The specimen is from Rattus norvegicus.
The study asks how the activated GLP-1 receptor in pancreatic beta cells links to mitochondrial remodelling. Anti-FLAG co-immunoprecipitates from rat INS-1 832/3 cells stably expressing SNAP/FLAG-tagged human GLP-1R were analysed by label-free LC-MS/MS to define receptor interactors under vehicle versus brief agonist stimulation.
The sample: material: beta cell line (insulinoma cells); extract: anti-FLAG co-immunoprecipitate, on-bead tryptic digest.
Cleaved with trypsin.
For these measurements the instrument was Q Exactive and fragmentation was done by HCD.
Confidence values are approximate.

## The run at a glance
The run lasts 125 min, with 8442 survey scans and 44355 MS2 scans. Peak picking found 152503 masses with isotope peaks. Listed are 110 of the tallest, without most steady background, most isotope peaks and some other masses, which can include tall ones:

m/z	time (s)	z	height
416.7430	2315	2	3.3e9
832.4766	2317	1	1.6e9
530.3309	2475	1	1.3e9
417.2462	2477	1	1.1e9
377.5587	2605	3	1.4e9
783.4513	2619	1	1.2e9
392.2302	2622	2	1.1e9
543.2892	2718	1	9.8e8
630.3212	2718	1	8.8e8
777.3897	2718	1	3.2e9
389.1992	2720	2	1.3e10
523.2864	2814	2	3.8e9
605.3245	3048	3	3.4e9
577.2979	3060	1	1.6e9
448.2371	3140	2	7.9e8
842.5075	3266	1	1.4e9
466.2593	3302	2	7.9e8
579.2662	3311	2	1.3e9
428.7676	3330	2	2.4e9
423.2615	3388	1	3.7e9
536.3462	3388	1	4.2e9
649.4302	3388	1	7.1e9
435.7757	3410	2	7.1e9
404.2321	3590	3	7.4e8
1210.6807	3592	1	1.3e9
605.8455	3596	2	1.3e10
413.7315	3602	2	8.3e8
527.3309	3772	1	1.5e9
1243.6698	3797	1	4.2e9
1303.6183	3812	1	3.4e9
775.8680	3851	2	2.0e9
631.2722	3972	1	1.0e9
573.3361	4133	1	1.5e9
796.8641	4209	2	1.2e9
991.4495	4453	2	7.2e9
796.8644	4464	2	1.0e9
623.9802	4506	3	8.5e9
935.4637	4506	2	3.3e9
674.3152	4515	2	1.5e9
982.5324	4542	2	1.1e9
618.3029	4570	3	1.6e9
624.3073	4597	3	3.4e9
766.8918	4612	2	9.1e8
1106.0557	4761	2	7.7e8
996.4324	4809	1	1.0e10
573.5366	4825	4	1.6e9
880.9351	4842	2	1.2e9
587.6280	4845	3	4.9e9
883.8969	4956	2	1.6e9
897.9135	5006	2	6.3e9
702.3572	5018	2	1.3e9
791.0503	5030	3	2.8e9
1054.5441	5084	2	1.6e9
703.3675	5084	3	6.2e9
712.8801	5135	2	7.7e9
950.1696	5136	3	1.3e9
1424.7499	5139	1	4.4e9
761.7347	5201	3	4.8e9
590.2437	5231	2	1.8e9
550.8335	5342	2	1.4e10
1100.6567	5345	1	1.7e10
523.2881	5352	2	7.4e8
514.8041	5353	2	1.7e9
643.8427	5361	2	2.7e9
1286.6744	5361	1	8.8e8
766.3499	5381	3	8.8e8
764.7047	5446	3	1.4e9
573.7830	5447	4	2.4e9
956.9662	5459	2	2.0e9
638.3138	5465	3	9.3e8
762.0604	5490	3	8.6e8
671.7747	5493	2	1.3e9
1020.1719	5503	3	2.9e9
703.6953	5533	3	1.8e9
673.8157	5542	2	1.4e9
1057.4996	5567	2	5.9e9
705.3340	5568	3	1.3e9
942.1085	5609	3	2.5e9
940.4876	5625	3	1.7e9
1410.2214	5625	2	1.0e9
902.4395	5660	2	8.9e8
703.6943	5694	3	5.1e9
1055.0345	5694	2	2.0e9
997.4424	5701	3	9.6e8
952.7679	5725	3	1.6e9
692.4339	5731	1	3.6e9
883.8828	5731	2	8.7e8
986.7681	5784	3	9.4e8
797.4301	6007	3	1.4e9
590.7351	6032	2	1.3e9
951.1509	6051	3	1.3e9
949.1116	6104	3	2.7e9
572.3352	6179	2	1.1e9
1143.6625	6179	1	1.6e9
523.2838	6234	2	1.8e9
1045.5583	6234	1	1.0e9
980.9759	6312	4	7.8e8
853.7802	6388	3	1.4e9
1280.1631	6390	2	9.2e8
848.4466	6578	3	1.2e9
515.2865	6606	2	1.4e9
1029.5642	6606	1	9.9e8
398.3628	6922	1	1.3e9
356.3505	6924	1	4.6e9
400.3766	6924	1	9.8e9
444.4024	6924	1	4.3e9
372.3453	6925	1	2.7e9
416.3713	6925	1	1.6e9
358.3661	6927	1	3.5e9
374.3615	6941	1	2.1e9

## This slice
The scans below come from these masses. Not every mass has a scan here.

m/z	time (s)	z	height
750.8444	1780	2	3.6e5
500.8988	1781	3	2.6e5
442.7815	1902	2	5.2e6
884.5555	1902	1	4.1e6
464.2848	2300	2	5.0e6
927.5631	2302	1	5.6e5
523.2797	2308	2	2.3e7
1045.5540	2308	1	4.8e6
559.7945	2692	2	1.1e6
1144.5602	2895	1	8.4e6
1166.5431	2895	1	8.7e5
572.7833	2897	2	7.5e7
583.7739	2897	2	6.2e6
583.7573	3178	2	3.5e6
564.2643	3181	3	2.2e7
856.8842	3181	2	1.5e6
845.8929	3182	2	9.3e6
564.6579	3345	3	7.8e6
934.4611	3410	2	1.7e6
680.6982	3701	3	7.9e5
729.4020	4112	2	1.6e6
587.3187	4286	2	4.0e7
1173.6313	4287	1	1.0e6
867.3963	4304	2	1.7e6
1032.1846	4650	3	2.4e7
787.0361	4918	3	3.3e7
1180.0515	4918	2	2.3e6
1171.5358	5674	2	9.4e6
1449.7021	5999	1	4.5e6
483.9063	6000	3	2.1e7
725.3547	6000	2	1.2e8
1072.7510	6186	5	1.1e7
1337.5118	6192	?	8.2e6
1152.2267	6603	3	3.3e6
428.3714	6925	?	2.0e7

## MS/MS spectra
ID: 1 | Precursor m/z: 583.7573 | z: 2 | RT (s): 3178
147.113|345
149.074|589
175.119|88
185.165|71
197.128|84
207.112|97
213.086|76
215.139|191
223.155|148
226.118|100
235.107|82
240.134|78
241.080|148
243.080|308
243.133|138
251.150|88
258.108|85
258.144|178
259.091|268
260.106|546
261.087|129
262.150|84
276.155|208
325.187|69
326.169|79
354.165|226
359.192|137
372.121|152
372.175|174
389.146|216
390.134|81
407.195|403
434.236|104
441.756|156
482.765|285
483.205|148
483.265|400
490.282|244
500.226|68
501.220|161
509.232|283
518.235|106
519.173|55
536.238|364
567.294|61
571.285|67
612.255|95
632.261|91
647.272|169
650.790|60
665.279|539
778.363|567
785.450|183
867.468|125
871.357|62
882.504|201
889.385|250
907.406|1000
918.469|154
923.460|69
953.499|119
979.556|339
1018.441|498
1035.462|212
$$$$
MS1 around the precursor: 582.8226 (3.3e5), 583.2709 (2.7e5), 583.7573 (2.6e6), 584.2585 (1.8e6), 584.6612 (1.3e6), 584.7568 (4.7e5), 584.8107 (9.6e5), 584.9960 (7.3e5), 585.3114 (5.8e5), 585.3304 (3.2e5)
Ions assigned:
* 147.11 = y1
* 276.16 = y2
* 407.20 = y3
* 536.24 = y4
* 665.28 = y5
* 778.36 = y6
* 907.41 = y7
* 1035.46 = y8
* 518.24 = y8^2+
* 260.11 = b2
* 389.15 = b3
* 258.14 = y2-18
* 647.27 = y5-18
* 1018.44 = y8-17
* 509.23 = y8-18^2+
* 243.08 = b2-17
* 372.12 = b3-17
* 215.14 = int EI-28
* 241.08 = int EE-18
* 243.13 = int EI
* 258.11 = int QE
* 259.09 = int EE
* 261.09 = int EM
* 354.17 = int EIE-18
* 372.18 = int EIE
* 390.13 = int EEM
* 501.22 = int EIEE
* 519.17 = int EEME
Interpretation: MQEIEEMEK
Estimated confidence: almost certain, 99%

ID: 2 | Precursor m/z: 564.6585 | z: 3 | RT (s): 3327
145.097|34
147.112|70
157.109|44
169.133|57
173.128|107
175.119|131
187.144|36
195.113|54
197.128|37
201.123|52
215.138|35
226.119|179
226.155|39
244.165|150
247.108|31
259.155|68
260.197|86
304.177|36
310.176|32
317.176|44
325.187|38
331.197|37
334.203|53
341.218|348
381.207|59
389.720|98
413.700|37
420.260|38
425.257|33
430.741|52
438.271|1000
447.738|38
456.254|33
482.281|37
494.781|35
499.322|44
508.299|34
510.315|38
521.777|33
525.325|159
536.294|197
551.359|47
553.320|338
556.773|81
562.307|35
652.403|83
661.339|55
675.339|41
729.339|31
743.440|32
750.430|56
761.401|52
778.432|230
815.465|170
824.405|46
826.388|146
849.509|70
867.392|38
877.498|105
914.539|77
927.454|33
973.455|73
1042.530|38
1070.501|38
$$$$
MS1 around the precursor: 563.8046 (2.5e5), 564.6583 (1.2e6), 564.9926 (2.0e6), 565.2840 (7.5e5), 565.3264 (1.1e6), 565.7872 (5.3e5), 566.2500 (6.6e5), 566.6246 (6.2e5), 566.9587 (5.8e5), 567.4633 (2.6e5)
Ions assigned:
* 147.11 = y1
* 244.17 = y2
* 341.22 = y3
* 438.27 = y4
* 551.36 = y5
* 652.40 = y6
* 815.47 = y7
* 914.54 = y8
* 482.28 = b4
* 553.32 = b5
* 778.43 = b7
* 389.72 = b7^2+
* 877.50 = b8
* 226.16 = y2-18
* 420.26 = y4-18
* 536.29 = b5-17
* 317.18 = b6-17^2+
* 761.40 = b7-17
* 381.21 = b7-17^2+
* 430.74 = b8-17^2+
* 562.31 = b10-18^2+
* 525.33 = a5
* 849.51 = a8
* 187.14 = int TI-28
* 195.11 = int PP
* 197.13 = int TI-18
* 215.14 = int TI
* 226.12 = int PQ
* 325.19 = int PQV
Interpretation: (+43.01)-GRPKAPQVYTIPPPK
Estimated confidence: more likely than not, 65%
Close rivals: GRPK(+43.01)APQVYTIPPPK (less likely, 25%)

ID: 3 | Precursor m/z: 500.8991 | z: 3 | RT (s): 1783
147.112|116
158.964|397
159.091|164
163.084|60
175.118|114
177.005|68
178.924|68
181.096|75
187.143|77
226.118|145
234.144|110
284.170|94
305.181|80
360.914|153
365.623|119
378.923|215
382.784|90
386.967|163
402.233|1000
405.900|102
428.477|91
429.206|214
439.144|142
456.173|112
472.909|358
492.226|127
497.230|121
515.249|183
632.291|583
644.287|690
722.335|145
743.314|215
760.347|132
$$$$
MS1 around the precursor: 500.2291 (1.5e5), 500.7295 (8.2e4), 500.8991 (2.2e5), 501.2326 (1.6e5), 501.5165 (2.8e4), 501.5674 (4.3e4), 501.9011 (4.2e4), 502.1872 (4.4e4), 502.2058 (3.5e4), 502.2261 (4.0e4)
Ions assigned:
* 147.11 = y1
* 234.14 = y2
* 305.18 = y3
* 402.23 = y4
* 632.29 = y6
* 760.35 = y7
* 429.21 = y8^2+
* 515.25 = b4
* 644.29 = b5
* 743.31 = y7-17
* 497.23 = b4-18
* 226.12 = int PQ
* 456.17 = int PQDD
Interpretation: KQEEEPQDDPASK
Estimated confidence: almost certain, 99%

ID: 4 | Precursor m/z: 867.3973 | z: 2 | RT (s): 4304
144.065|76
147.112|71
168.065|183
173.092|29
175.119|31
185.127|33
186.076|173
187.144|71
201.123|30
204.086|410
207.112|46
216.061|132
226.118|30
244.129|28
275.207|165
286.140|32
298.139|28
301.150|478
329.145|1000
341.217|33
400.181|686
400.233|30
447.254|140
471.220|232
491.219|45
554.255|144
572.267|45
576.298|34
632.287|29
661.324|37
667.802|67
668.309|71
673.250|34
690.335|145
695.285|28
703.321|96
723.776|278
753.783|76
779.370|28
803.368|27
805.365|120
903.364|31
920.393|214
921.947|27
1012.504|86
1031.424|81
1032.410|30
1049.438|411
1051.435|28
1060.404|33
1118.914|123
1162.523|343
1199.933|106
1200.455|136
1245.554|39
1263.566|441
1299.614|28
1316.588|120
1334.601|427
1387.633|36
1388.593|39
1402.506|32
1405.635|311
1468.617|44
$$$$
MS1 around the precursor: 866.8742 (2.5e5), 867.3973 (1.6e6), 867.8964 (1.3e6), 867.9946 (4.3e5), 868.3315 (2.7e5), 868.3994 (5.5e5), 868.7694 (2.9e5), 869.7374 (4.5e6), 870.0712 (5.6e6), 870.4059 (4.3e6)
Ions assigned:
* 147.11 = y1
* 275.21 = y2
* 447.25 = y4
* 576.30 = y5
* 690.34 = y6
* 805.37 = y7
* 920.39 = y8
* 1049.44 = y9
* 1162.52 = y10
* 1263.57 = y11
* 632.29 = y11^2+
* 1334.60 = y12
* 667.80 = y12^2+
* 1405.64 = y13
* 703.32 = y13^2+
* 216.06 = b2
* 329.15 = b3
* 400.18 = b4
* 471.22 = b5
* 572.27 = b6
* 903.36 = y8-17
* 1031.42 = y9-18
* 1032.41 = y9-17
* 1245.55 = y11-18
* 1316.59 = y12-18
* 1387.63 = y13-18
* 554.26 = b6-18
* 301.15 = a3
* 173.09 = int AT
* 185.13 = int IA
* 244.13 = int DK
* 668.31 = y12^2+ isotope
Interpretation: (+43.01)-GDIAATLEDDNEGDKK
Estimated confidence: highly likely, 90%

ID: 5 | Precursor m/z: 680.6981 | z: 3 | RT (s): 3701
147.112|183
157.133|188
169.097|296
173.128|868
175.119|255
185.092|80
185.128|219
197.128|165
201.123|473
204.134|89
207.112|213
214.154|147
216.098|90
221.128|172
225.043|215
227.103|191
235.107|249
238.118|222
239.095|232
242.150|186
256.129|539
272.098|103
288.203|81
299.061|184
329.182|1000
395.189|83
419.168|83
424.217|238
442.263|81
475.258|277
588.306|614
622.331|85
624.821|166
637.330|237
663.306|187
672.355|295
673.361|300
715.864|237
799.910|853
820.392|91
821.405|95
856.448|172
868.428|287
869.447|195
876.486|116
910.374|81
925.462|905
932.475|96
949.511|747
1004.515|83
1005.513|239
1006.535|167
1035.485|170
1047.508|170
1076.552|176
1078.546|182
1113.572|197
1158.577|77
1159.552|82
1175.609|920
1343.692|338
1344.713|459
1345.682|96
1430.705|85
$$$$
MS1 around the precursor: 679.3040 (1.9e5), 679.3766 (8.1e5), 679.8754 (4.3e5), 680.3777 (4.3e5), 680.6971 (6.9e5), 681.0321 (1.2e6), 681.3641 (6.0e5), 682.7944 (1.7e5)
Ions assigned:
* 147.11 = y1
* 949.51 = y8
* 475.26 = y8^2+
* 1078.55 = y9
* 1175.61 = y10
* 588.31 = y10^2+
* 1343.69 = y12
* 672.36 = y12^2+
* 1430.71 = y13
* 715.86 = y13^2+
* 799.91 = y15^2+
* 856.45 = y16^2+
* 201.12 = b2
* 329.18 = b3
* 442.26 = b4
* 932.48 = y8-17
* 1158.58 = y10-17
* 173.13 = a2
* 169.10 = int PA
* 185.09 = int SP
* 214.15 = int LQ-28
* 227.10 = int PE
* 238.12 = int PAS-18
* 242.15 = int LQ
* 256.13 = int PAS
* 395.19 = int PAPE
* 424.22 = int PASPA
Interpretation: SLQLPASPAPEPSTRPTYK
Estimated confidence: almost certain, 99%

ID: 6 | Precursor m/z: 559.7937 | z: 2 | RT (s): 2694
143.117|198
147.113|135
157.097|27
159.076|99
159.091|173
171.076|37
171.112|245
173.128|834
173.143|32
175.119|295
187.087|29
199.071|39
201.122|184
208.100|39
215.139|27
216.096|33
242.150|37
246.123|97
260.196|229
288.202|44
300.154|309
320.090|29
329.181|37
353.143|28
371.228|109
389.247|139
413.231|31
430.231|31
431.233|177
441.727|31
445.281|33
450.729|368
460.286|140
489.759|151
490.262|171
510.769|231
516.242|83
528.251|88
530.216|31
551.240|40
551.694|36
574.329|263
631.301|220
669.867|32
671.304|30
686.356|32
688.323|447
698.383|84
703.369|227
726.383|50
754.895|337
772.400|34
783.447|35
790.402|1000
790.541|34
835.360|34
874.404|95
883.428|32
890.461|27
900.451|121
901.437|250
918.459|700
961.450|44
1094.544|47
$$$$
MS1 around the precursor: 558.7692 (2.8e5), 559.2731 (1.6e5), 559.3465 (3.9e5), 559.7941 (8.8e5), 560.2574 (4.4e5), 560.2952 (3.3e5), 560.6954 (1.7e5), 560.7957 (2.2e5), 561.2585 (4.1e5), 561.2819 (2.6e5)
Ions assigned:
* 175.12 = y1
* 288.20 = y2
* 389.25 = y3
* 460.29 = y4
* 574.33 = y5
* 703.37 = y6
* 790.40 = y7
* 918.46 = y8
* 201.12 = b2
* 329.18 = b3
* 772.40 = y7-18
* 900.45 = y8-18
* 901.44 = y8-17
* 450.73 = y8-18^2+
* 173.13 = a2
* 215.14 = int TL
* 216.10 = int QS
* 242.15 = int LQ
Interpretation: SLQSENATLR
Estimated confidence: almost certain, 99%

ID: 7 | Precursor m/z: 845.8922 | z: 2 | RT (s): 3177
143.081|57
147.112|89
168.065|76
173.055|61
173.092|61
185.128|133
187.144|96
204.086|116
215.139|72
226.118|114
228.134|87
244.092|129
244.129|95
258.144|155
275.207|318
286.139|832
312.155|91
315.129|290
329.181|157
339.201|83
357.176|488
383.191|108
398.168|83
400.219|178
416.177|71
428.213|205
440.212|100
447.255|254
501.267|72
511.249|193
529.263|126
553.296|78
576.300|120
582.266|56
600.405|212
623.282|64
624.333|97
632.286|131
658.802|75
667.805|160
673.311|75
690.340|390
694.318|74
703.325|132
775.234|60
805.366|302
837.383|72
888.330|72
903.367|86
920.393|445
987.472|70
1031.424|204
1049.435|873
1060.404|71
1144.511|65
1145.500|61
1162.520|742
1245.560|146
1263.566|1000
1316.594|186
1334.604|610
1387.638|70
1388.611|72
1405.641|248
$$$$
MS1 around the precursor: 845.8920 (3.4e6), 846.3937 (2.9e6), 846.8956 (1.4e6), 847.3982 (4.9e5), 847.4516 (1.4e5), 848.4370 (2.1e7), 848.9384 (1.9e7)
Against scan 4, this peptide measures about 43.01 Da lighter. Recurring here: scan 4's y9, y10, y11, y11^2+, y12, y12^2+, y13 and y13^2+. Shifted by that mass: scan 4's b2 to 173.06, b3 to 286.14, b4 to 357.18, b5 to 428.21, b6 to 529.26.
Ions assigned:
* 147.11 = y1
* 275.21 = y2
* 447.26 = y4
* 576.30 = y5
* 690.34 = y6
* 805.37 = y7
* 920.39 = y8
* 1049.44 = y9
* 1162.52 = y10
* 1263.57 = y11
* 632.29 = y11^2+
* 1334.60 = y12
* 667.81 = y12^2+
* 1405.64 = y13
* 703.33 = y13^2+
* 173.06 = b2
* 286.14 = b3
* 357.18 = b4
* 428.21 = b5
* 529.26 = b6
* 673.31 = y6-17
* 903.37 = y8-17
* 1031.42 = y9-18
* 1144.51 = y10-18
* 1145.50 = y10-17
* 1245.56 = y11-18
* 623.28 = y11-18^2+
* 1316.59 = y12-18
* 658.80 = y12-18^2+
* 1387.64 = y13-18
* 1388.61 = y13-17
* 694.32 = y13-18^2+
* 511.25 = b6-18
* 624.33 = b7-18
* 258.14 = a3
* 329.18 = a4
* 400.22 = a5
* 501.27 = a6
* 837.38 = prec-17^2+
* 143.08 = int AA
* 173.09 = int AT
* 185.13 = int IA
* 187.14 = int TL-28
* 215.14 = int TL
* 244.09 = int NE
* 244.13 = int DK
Interpretation: GDIAATLEDDNEGDKK
Estimated confidence: almost certain, 99%

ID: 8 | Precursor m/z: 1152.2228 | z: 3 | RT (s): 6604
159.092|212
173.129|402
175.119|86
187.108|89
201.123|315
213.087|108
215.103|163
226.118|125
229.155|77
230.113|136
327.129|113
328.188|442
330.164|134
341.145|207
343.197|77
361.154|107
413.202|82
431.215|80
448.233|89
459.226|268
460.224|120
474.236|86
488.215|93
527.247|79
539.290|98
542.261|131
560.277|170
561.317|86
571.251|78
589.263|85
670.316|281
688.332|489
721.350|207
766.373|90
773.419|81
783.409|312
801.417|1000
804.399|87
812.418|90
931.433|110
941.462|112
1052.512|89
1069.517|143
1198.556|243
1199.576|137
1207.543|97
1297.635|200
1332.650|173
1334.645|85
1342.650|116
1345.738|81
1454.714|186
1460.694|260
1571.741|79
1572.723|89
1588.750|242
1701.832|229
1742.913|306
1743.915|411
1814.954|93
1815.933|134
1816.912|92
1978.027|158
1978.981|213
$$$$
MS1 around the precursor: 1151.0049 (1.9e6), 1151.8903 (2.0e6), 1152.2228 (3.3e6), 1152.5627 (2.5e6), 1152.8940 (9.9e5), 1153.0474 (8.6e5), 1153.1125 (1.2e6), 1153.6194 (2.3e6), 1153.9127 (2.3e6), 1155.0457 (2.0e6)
Ions assigned:
* 175.12 = y1
* 448.23 = y4
* 561.32 = y5
* 812.42 = y7
* 941.46 = y8
* 1069.52 = y9
* 1198.56 = y10
* 1297.64 = y11
* 1460.69 = y12
* 1588.75 = y13
* 1701.83 = y14
* 1454.71 = y24^2+
* 201.12 = b2
* 330.16 = b3
* 431.22 = b4
* 1571.74 = y13-17
* 413.20 = b4-18
* 527.25 = b5-18
* 173.13 = a2
* 341.15 = int PQD
* 488.22 = int PQDF
* 589.26 = int PQDFT
* 159.09 = imm W
Interpretation: TVETNPQDFTGWVYLLQYVEQENHLMAAR with an M+2 precursor
Estimated confidence: highly likely, 95%

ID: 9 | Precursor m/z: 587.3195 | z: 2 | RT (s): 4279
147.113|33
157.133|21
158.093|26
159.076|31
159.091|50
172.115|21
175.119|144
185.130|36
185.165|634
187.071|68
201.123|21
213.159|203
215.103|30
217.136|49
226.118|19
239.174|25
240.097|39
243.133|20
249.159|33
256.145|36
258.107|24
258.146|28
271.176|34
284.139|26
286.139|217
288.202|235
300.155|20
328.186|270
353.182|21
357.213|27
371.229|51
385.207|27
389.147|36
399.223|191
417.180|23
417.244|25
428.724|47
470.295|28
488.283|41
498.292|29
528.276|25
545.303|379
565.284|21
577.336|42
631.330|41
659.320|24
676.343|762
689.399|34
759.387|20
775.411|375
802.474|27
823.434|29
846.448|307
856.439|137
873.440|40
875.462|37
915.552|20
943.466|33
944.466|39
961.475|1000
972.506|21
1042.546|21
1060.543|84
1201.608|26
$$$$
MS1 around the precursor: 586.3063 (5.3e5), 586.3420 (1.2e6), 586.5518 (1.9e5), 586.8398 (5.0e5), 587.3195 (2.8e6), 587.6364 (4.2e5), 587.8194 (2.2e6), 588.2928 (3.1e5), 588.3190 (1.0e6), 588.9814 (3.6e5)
Ions assigned:
* 175.12 = y1
* 288.20 = y2
* 417.24 = y3
* 488.28 = y4
* 545.30 = y5
* 676.34 = y6
* 775.41 = y7
* 846.45 = y8
* 961.48 = y9
* 1060.54 = y10
* 213.16 = b2
* 328.19 = b3
* 399.22 = b4
* 498.29 = b5
* 158.09 = y1-17
* 271.18 = y2-17
* 528.28 = y5-17
* 659.32 = y6-17
* 943.47 = y9-18
* 185.17 = a2
* 371.23 = a4
* 470.30 = a5
* 159.08 = int DA-28
* 187.07 = int DA
* 215.10 = int VD
* 240.10 = int GAE-18
* 243.13 = int EI
* 258.11 = int GAE
* 286.14 = int VDA
* 385.21 = int VDAV
* 389.15 = int MGAE
* 417.18 = int DAVM
* 944.47 = y9-18 isotope
Interpretation: LVDAVMGAEIR
Estimated confidence: almost certain, 99%

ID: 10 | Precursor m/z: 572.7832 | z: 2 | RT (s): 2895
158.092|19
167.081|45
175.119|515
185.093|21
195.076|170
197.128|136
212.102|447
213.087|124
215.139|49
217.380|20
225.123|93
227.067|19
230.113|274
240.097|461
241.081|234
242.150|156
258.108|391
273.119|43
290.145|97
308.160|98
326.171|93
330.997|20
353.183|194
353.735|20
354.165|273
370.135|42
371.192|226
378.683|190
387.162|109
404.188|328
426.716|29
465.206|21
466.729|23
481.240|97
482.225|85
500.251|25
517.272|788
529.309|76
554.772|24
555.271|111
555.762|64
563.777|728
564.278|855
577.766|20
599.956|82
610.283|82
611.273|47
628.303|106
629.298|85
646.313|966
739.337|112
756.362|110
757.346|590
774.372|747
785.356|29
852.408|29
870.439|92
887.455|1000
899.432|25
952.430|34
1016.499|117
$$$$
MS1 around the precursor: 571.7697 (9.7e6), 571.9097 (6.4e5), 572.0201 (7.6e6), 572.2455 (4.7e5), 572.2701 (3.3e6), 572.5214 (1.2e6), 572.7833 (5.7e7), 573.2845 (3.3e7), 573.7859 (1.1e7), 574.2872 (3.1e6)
Ions assigned:
* 175.12 = y1
* 290.15 = y2
* 404.19 = y3
* 517.27 = y4
* 646.31 = y5
* 774.37 = y6
* 887.46 = y7
* 1016.50 = y8
* 258.11 = b2
* 371.19 = b3
* 158.09 = y1-17
* 273.12 = y2-17
* 387.16 = y3-17
* 756.36 = y6-18
* 757.35 = y6-17
* 378.68 = y6-18^2+
* 240.10 = b2-18
* 241.08 = b2-17
* 353.18 = b3-18
* 354.17 = b3-17
* 481.24 = b4-18
* 482.23 = b4-17
* 610.28 = b5-18
* 952.43 = b8-18
* 230.11 = a2
* 563.78 = prec-18^2+
* 242.15 = int LQ
* 564.28 = prec-18^2+ isotope
Interpretation: QELQELNDR
Estimated confidence: almost certain, 99%

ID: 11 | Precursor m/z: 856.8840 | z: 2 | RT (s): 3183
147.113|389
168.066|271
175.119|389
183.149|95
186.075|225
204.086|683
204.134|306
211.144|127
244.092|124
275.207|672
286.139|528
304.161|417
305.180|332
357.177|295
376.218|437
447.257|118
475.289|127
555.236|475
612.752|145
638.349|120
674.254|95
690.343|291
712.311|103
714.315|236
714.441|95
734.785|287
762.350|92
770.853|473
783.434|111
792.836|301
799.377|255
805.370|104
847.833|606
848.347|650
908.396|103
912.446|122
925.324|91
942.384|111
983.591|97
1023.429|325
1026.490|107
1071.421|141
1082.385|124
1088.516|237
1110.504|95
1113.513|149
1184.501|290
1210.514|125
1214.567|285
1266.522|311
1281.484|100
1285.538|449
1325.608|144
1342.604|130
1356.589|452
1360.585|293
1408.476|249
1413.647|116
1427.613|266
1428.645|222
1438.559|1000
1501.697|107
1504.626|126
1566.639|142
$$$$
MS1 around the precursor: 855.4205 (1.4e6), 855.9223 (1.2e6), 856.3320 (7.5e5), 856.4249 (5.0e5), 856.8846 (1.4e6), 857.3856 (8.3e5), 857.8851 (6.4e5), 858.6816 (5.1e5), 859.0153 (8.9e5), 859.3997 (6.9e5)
Compared with scan 7, the neutral mass is about 21.98 Da heavier. The peaks in common include scan 7's b3, b4, y1, y2, y4, y6 and y7. Shifted by that mass: scan 7's y8 to 942.38, y9 to 1071.42, y10 to 1184.50, y11 to 1285.54, y12 to 1356.59.
Ions assigned:
* 147.11 = y1
* 275.21 = y2
* 447.26 = y4
* 690.34 = y6
* 805.37 = y7
* 942.38 = y8
* 1071.42 = y9
* 1184.50 = y10
* 1285.54 = y11
* 1356.59 = y12
* 1427.61 = y13
* 714.32 = y13^2+
* 770.85 = y14^2+
* 286.14 = b3
* 357.18 = b4
* 908.40 = b9
* 1023.43 = b10
* 1266.52 = b12
* 1438.56 = b14
* 1566.64 = b15
* 762.35 = y14-17^2+
* 244.09 = int NE
Interpretation: GDIAATLEDDNEGDKK, carrying a sodium ion in place of a proton (+21.982 Da) at an undetermined site
Estimated confidence: highly likely, 90%

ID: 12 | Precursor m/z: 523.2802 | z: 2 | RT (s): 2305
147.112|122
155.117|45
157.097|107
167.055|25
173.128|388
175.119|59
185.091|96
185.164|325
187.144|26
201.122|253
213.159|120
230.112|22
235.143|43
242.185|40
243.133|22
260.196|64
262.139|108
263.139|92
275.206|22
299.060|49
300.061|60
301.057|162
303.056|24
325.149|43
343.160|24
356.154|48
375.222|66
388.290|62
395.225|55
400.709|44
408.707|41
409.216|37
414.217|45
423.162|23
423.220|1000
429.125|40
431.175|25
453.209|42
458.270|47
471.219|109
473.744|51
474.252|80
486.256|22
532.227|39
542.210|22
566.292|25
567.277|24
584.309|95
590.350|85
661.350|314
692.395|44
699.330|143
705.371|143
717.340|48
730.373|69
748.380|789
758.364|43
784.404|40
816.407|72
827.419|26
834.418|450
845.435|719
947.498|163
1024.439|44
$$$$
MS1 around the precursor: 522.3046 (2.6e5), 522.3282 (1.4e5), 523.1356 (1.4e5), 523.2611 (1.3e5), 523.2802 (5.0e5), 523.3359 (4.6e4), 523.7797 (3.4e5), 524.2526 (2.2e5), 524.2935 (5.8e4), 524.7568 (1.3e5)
Ions assigned:
* 147.11 = y1
* 262.14 = y2
* 375.22 = y3
* 661.35 = y6
* 748.38 = y7
* 845.44 = y8
* 423.22 = y8^2+
* 473.74 = y9^2+
* 201.12 = b2
* 486.26 = y4-17
* 730.37 = y7-18
* 827.42 = y8-18
* 414.22 = y8-18^2+
* 173.13 = a2
* 157.10 = int PS-28
* 185.09 = int PS
* 230.11 = int TQ
* 343.16 = int TPSG
* 471.22 = int PSGTQ
Interpretation: VTPSGTQIDK
Estimated confidence: almost certain, 99%

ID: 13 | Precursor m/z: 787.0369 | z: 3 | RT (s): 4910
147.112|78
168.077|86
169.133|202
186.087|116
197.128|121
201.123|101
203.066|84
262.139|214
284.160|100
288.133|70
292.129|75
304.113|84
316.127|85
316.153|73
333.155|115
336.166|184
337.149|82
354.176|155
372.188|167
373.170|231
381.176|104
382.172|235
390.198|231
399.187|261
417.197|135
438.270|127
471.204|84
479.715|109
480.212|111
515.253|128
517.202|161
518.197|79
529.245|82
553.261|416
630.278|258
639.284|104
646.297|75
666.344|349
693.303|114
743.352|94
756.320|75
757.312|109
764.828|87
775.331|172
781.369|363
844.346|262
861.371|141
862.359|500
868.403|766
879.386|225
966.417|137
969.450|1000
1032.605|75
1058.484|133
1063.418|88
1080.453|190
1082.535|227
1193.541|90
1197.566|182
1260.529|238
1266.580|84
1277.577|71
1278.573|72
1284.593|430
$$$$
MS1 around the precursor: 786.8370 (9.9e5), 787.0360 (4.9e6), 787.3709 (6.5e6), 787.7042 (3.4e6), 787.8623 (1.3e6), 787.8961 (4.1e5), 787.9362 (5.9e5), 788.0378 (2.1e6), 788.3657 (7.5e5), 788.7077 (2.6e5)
Ions assigned:
* 147.11 = y1
* 262.14 = y2
* 390.20 = y3
* 553.26 = y4
* 666.34 = y5
* 781.37 = y6
* 868.40 = y7
* 969.45 = y8
* 1082.54 = y9
* 1197.57 = y10
* 1284.59 = y11
* 186.09 = b2
* 333.16 = b3
* 879.39 = b8
* 639.28 = b12^2+
* 372.19 = y3-18
* 373.17 = y3-17
* 1266.58 = y11-18
* 168.08 = b2-18
* 316.13 = b3-17
* 517.20 = b5-18
* 775.33 = b7-17
* 861.37 = b8-18
* 862.36 = b8-17
* 479.72 = b9-18^2+
* 480.21 = b9-17^2+
* 1058.48 = b10-17
* 529.25 = b10-18^2+
* 1260.53 = b12-17
* 630.28 = b12-18^2+
* 169.13 = int PV-28
* 197.13 = int PV
* 203.07 = int SD
* 284.16 = int SPV
* 292.13 = int YQ
* 304.11 = int TSD
* 316.15 = int SDL
* 399.19 = int PVSD
* 417.20 = int SDLT
Interpretation: QGFSDKESPVSDLTSDLYQDK
Estimated confidence: almost certain, 99%

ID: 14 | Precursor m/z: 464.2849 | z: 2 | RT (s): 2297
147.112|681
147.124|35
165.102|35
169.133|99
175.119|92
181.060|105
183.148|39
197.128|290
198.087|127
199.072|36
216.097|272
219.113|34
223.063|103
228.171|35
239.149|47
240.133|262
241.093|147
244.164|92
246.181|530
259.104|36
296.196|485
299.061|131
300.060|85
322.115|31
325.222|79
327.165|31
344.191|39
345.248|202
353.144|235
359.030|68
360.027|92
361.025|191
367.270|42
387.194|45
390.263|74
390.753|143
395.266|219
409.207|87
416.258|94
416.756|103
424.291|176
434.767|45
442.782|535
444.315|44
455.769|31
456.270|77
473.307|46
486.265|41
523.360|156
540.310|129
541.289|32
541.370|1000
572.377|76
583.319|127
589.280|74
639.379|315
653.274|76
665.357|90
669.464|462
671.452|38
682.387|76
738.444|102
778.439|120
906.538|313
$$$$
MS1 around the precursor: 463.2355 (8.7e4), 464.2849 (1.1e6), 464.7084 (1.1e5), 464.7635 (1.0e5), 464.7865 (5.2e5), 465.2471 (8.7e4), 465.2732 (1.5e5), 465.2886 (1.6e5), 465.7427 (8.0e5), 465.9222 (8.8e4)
Ions assigned:
* 147.11 = y1
* 246.18 = y2
* 345.25 = y3
* 444.32 = y4
* 541.37 = y5
* 669.46 = y6
* 259.10 = b2
* 387.19 = b3
* 583.32 = b5
* 682.39 = b6
* 228.17 = y2-18
* 390.75 = y7-17^2+
* 241.09 = b2-18
* 665.36 = b6-17
* 455.77 = prec-17^2+
* 296.20 = int PVV
* 325.22 = int KPV
* 395.27 = int PVVV
* 424.29 = int KPVV
Interpretation: (+43.01)-SQKPVVVK
Estimated confidence: highly likely, 90%

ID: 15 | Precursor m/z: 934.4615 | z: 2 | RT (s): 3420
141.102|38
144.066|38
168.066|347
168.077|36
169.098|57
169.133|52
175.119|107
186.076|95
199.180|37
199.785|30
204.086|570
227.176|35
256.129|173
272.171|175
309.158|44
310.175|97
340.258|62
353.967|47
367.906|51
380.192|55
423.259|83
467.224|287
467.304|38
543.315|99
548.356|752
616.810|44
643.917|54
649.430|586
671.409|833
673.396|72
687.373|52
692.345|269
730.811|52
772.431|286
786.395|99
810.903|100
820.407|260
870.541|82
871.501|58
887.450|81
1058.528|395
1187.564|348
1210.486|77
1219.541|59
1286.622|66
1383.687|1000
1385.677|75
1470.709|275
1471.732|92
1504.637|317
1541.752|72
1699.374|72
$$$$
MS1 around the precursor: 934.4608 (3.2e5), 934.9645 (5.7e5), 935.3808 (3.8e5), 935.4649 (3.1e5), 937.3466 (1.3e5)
Ions assigned:
* 175.12 = y1
* 272.17 = y2
* 772.43 = y7
* 887.45 = y8
* 1058.53 = y10
* 1187.56 = y11
* 1286.62 = y12
* 1383.69 = y13
* 692.35 = y13^2+
* 1470.71 = y14
* 1541.75 = y15
* 810.90 = y16-18^2+
* 309.16 = b4-18
* 380.19 = b5-18
* 467.22 = b6-18
* 256.13 = int GTP
Interpretation: AGTPASPVEGNDGQTTLPR
Estimated confidence: almost certain, 99%

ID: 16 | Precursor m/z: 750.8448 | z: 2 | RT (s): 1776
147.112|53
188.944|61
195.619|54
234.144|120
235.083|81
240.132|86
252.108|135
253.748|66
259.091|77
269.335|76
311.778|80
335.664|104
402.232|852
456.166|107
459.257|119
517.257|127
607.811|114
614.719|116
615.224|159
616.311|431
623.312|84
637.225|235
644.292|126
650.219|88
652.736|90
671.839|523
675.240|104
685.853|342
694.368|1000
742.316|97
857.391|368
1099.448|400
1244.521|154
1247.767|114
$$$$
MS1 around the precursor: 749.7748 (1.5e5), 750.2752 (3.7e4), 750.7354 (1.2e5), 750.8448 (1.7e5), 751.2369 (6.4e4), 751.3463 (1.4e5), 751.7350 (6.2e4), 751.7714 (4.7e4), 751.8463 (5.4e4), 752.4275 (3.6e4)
The same neutral mass as scan 3, in a different charge state and at about the same time. Recurring here: scan 3's b5, y1, y2 and y4.
Ions assigned:
* 147.11 = y1
* 234.14 = y2
* 402.23 = y4
* 517.26 = y5
* 857.39 = y8
* 1244.52 = y11
* 644.29 = b5
* 1099.45 = b9
* 240.13 = b2-17
* 742.32 = prec-17^2+
Interpretation: KQEEEPQDDPASK
Estimated confidence: almost certain, 99%

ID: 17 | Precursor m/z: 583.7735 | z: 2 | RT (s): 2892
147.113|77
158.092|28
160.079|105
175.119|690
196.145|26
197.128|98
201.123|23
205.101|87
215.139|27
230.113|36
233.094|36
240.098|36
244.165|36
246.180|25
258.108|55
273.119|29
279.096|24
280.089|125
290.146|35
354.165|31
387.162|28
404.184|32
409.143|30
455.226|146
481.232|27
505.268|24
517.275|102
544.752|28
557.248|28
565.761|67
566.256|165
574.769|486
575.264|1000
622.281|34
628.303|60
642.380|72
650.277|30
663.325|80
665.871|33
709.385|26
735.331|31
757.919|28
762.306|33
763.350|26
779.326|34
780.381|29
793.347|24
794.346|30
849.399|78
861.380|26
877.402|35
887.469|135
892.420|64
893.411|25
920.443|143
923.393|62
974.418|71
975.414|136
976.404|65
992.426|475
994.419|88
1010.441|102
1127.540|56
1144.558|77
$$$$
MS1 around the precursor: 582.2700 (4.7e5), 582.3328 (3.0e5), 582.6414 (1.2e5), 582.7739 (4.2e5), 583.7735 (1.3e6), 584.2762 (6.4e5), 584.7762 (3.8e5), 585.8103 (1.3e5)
Compared with scan 10, this peptide measures about 21.98 Da heavier. The peaks in common include that scan's y1, y2, y3, y4 and y7. Moved by the same mass: scan 10's b2 to 280.09.
Ions assigned:
* 175.12 = y1
* 290.15 = y2
* 404.18 = y3
* 517.28 = y4
* 887.47 = y7
* 280.09 = b2
* 650.28 = b5
* 763.35 = b6
* 877.40 = b7
* 992.43 = b8
* 158.09 = y1-17
* 273.12 = y2-17
* 387.16 = y3-17
* 628.30 = y5-18
* 974.42 = b8-18
* 975.41 = b8-17
* 622.28 = a5
* 574.77 = prec-18^2+
* 575.26 = prec-17^2+
* 230.11 = int QE-28
* 240.10 = int QE-18
* 258.11 = int QE
Interpretation: QELQELNDR and a sodium ion in place of a proton (+21.982 Da), position not fixed by the fragments
Estimated confidence: highly likely, 90%

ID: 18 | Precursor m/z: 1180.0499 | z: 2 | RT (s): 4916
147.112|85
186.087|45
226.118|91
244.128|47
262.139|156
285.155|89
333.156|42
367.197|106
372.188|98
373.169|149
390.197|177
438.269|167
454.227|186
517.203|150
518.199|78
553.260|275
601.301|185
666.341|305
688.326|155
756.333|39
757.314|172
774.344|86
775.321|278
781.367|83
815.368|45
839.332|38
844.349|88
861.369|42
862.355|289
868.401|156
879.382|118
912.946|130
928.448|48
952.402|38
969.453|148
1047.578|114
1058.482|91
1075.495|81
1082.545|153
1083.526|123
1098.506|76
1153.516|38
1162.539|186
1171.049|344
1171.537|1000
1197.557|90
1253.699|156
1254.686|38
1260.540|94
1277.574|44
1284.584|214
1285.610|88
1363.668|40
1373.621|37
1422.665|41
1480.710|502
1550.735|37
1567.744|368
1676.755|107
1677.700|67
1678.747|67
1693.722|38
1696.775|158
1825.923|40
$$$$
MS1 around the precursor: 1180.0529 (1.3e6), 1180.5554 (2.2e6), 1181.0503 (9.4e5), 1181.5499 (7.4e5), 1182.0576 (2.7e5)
Same neutral mass as scan 13, at another charge and at about the same time. Shared peaks include scan 13's y4, y5, y6, y7, y8, y9, y10 and y11.
Ions assigned:
* 147.11 = y1
* 262.14 = y2
* 390.20 = y3
* 553.26 = y4
* 666.34 = y5
* 781.37 = y6
* 868.40 = y7
* 969.45 = y8
* 1082.55 = y9
* 1197.56 = y10
* 1284.58 = y11
* 1480.71 = y13
* 1567.74 = y14
* 1696.78 = y15
* 912.95 = y16^2+
* 186.09 = b2
* 333.16 = b3
* 879.38 = b8
* 1075.50 = b10
* 1162.54 = b11
* 1277.57 = b12
* 1693.72 = b16
* 244.13 = y2-18
* 372.19 = y3-18
* 373.17 = y3-17
* 1550.74 = y14-17
* 517.20 = b5-18
* 774.34 = b7-18
* 775.32 = b7-17
* 861.37 = b8-18
* 862.36 = b8-17
* 1058.48 = b10-17
* 1260.54 = b12-17
* 1373.62 = b13-17
* 1676.76 = b16-17
* 1171.05 = prec-18^2+
* 1171.54 = prec-17^2+
Interpretation: QGFSDKESPVSDLTSDLYQDK
Estimated confidence: almost certain, 99%

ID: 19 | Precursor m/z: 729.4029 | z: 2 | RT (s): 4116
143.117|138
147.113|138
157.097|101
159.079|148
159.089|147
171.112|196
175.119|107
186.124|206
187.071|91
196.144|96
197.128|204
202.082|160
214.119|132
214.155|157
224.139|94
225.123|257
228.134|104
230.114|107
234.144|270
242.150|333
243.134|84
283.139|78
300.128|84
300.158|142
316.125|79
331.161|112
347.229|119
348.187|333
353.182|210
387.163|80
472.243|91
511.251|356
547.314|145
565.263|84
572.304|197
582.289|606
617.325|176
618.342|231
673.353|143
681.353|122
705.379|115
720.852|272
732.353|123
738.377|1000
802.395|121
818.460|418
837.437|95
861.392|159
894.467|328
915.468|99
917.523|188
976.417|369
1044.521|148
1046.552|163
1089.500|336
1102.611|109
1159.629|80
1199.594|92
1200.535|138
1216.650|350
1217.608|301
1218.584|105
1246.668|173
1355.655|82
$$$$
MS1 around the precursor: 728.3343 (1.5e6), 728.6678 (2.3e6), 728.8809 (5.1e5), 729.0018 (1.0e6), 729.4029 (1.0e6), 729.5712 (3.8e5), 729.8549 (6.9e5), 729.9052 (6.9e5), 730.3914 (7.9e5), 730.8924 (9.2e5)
Ions assigned:
* 147.11 = y1
* 234.14 = y2
* 347.23 = y3
* 547.31 = y5
* 618.34 = y6
* 818.46 = y8
* 917.52 = y9
* 1102.61 = y11
* 1216.65 = y12
* 242.15 = b2
* 224.14 = b2-18
* 225.12 = b2-17
* 894.47 = b9-17
* 214.16 = a2
* 300.13 = int QNG
Interpretation: LQNGQVSLAAELSK
Estimated confidence: almost certain, 99%
Looks chimeric with: QLQLDEDAELER, 2+, precursor 729.86. Ions: y1 175.12, y5 617.33, y6 732.35, y7 861.39, y8 976.42, y9 1089.50

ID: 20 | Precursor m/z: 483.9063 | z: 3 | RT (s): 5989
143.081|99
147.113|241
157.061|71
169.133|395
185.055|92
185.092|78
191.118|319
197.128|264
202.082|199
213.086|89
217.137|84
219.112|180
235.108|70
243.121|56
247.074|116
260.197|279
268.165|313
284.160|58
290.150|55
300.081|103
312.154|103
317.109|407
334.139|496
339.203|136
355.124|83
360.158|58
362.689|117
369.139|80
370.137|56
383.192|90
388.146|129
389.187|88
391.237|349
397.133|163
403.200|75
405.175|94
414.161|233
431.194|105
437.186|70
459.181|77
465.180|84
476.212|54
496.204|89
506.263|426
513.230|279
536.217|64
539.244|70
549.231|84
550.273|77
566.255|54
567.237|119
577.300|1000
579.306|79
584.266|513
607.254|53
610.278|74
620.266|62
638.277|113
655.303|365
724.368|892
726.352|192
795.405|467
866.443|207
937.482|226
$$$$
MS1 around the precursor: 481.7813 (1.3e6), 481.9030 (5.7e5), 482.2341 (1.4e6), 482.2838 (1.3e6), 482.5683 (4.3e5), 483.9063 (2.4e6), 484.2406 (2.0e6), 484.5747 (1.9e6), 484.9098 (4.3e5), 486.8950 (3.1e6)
Ions assigned:
* 147.11 = y1
* 260.20 = y2
* 391.24 = y3
* 506.26 = y4
* 577.30 = y5
* 724.37 = y6
* 362.69 = y6^2+
* 795.41 = y7
* 866.44 = y8
* 937.48 = y9
* 202.08 = b2
* 317.11 = b3
* 414.16 = b4
* 513.23 = b5
* 584.27 = b6
* 655.30 = b7
* 185.06 = b2-17
* 300.08 = b3-17
* 397.13 = b4-17
* 496.20 = b5-17
* 566.26 = b6-18
* 567.24 = b6-17
* 638.28 = b7-17
* 143.08 = int AA
* 169.13 = int PV-28
* 185.09 = int DP-28
* 191.12 = int AF-28
* 197.13 = int PV
* 213.09 = int DP
* 219.11 = int AF
* 247.07 = int DM
* 268.17 = int PVA
* 290.15 = int AAF
* 312.15 = int DPV
* 334.14 = int FAD
* 339.20 = int PVAA
* 360.16 = int DML
* 383.19 = int DPVA
* 405.18 = int AFAD
* 431.19 = int ADML
* 465.18 = int FADM
Interpretation: SNDPVAAAFADMLK
Estimated confidence: almost certain, 99%

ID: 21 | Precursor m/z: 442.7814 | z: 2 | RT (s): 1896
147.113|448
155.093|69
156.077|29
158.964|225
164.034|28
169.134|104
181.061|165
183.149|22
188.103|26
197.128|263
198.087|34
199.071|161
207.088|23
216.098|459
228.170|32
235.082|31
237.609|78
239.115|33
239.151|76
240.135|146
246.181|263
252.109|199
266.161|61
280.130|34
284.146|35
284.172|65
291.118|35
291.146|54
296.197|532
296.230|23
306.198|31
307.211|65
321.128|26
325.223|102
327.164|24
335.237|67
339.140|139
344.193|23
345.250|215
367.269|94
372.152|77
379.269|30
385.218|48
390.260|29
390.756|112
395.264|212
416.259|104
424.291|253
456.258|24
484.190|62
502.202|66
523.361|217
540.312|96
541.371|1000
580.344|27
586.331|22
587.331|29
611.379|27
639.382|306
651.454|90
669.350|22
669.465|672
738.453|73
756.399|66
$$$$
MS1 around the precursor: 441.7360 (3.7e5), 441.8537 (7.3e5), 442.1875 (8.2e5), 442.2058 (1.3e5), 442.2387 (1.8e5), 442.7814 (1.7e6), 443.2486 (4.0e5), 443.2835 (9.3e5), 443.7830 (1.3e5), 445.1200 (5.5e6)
Relative to scan 14, the neutral mass is about 43.01 Da lighter. Recurring here: scan 14's y1, y2, y3, y5 and y6. Moved by the same mass: that scan's b2 to 216.10, b3 to 344.19, b5 to 540.31, b6 to 639.38.
Ions assigned:
* 147.11 = y1
* 246.18 = y2
* 345.25 = y3
* 541.37 = y5
* 669.47 = y6
* 335.24 = y6^2+
* 216.10 = b2
* 344.19 = b3
* 540.31 = b5
* 639.38 = b6
* 738.45 = b7
* 228.17 = y2-18
* 390.76 = y7-17^2+
* 198.09 = b2-18
* 199.07 = b2-17
* 327.16 = b3-17
* 188.10 = a2
* 169.13 = int PV-28
* 197.13 = int PV
* 296.20 = int PVV
* 325.22 = int KPV
* 395.26 = int PVVV
* 424.29 = int KPVV
Interpretation: SQKPVVVK
Estimated confidence: almost certain, 99%

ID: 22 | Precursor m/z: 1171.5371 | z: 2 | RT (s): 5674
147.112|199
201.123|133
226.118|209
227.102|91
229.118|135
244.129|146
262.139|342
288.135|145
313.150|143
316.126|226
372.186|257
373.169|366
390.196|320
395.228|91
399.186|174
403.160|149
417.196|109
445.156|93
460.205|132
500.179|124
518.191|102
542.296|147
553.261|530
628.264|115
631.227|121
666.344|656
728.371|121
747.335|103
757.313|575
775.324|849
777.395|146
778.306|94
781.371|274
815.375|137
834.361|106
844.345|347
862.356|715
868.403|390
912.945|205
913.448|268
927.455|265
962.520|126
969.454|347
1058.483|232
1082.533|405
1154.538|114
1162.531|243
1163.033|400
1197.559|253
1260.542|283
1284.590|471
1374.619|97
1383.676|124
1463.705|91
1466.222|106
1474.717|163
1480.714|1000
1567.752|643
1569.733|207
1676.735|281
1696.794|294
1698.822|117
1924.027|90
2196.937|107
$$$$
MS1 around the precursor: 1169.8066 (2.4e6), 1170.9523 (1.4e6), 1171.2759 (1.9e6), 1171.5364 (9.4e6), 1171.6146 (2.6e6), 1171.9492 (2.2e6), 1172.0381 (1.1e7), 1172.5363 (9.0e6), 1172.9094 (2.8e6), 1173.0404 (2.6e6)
Relative to scan 18, the neutral mass is about 17.03 Da lighter. The peaks in common include that scan's y8, y9, y10, y11, y13, y14, y15 and y16^2+. Shifted by that mass: that scan's b3 to 316.13, b8 to 862.36, b10 to 1058.48, b12 to 1260.54.
Ions assigned:
* 147.11 = y1
* 262.14 = y2
* 390.20 = y3
* 553.26 = y4
* 666.34 = y5
* 781.37 = y6
* 868.40 = y7
* 969.45 = y8
* 1082.53 = y9
* 1197.56 = y10
* 1284.59 = y11
* 1383.68 = y12
* 1480.71 = y13
* 1567.75 = y14
* 1696.79 = y15
* 912.95 = y16^2+
* 316.13 = b3
* 403.16 = b4
* 518.19 = b5
* 775.32 = b7
* 862.36 = b8
* 1058.48 = b10
* 1260.54 = b12
* 1676.74 = b16
* 244.13 = y2-18
* 372.19 = y3-18
* 373.17 = y3-17
* 1463.71 = y13-17
* 500.18 = b5-18
* 628.26 = b6-18
* 757.31 = b7-18
* 844.35 = b8-18
* 288.14 = a3
* 747.34 = a7
* 834.36 = a8
* 1162.53 = prec-18^2+
* 1163.03 = prec-17^2+
* 201.12 = int DL-28
* 229.12 = int DL
* 399.19 = int PVSD
* 417.20 = int SDLT
* 460.21 = int SDKE
* 913.45 = y16^2+ isotope
Interpretation: (-17.03)-QGFSDKESPVSDLTSDLYQDK
Estimated confidence: almost certain, 99%

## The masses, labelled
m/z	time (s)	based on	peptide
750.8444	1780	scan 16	KQEEEPQDDPASK
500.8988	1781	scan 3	KQEEEPQDDPASK
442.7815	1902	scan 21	SQKPVVVK
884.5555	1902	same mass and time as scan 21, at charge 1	SQKPVVVK
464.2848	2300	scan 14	(+43.01)-SQKPVVVK
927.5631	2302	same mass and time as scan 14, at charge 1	(+43.01)-SQKPVVVK
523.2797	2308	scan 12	VTPSGTQIDK
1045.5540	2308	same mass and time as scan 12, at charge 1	VTPSGTQIDK
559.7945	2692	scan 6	SLQSENATLR
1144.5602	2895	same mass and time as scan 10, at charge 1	QELQELNDR
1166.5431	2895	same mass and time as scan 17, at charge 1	QELQELNDR with a sodium ion in place of a proton (+21.982 Da); the site is not settled
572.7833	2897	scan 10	QELQELNDR
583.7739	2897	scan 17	QELQELNDR with a sodium ion in place of a proton (+21.982 Da) (unlocalised)
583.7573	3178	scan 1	MQEIEEMEK
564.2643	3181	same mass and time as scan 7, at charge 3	GDIAATLEDDNEGDKK
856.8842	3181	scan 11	GDIAATLEDDNEGDKK with a sodium ion in place of a proton (+21.982 Da); the site is not settled
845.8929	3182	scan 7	GDIAATLEDDNEGDKK
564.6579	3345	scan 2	(+43.01)-GRPKAPQVYTIPPPK (site uncertain)
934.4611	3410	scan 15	AGTPASPVEGNDGQTTLPR
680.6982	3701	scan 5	SLQLPASPAPEPSTRPTYK
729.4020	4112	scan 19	LQNGQVSLAAELSK
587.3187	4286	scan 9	LVDAVMGAEIR
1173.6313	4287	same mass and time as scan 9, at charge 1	LVDAVMGAEIR
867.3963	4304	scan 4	(+43.01)-GDIAATLEDDNEGDKK
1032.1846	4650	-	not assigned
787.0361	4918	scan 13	QGFSDKESPVSDLTSDLYQDK
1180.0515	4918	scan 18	QGFSDKESPVSDLTSDLYQDK
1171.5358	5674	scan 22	(-17.03)-QGFSDKESPVSDLTSDLYQDK
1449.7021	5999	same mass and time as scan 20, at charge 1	SNDPVAAAFADMLK
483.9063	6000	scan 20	SNDPVAAAFADMLK
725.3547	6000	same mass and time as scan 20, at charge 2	SNDPVAAAFADMLK
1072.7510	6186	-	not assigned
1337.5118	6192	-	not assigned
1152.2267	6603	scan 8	TVETNPQDFTGWVYLLQYVEQENHLMAAR with an M+2 precursor
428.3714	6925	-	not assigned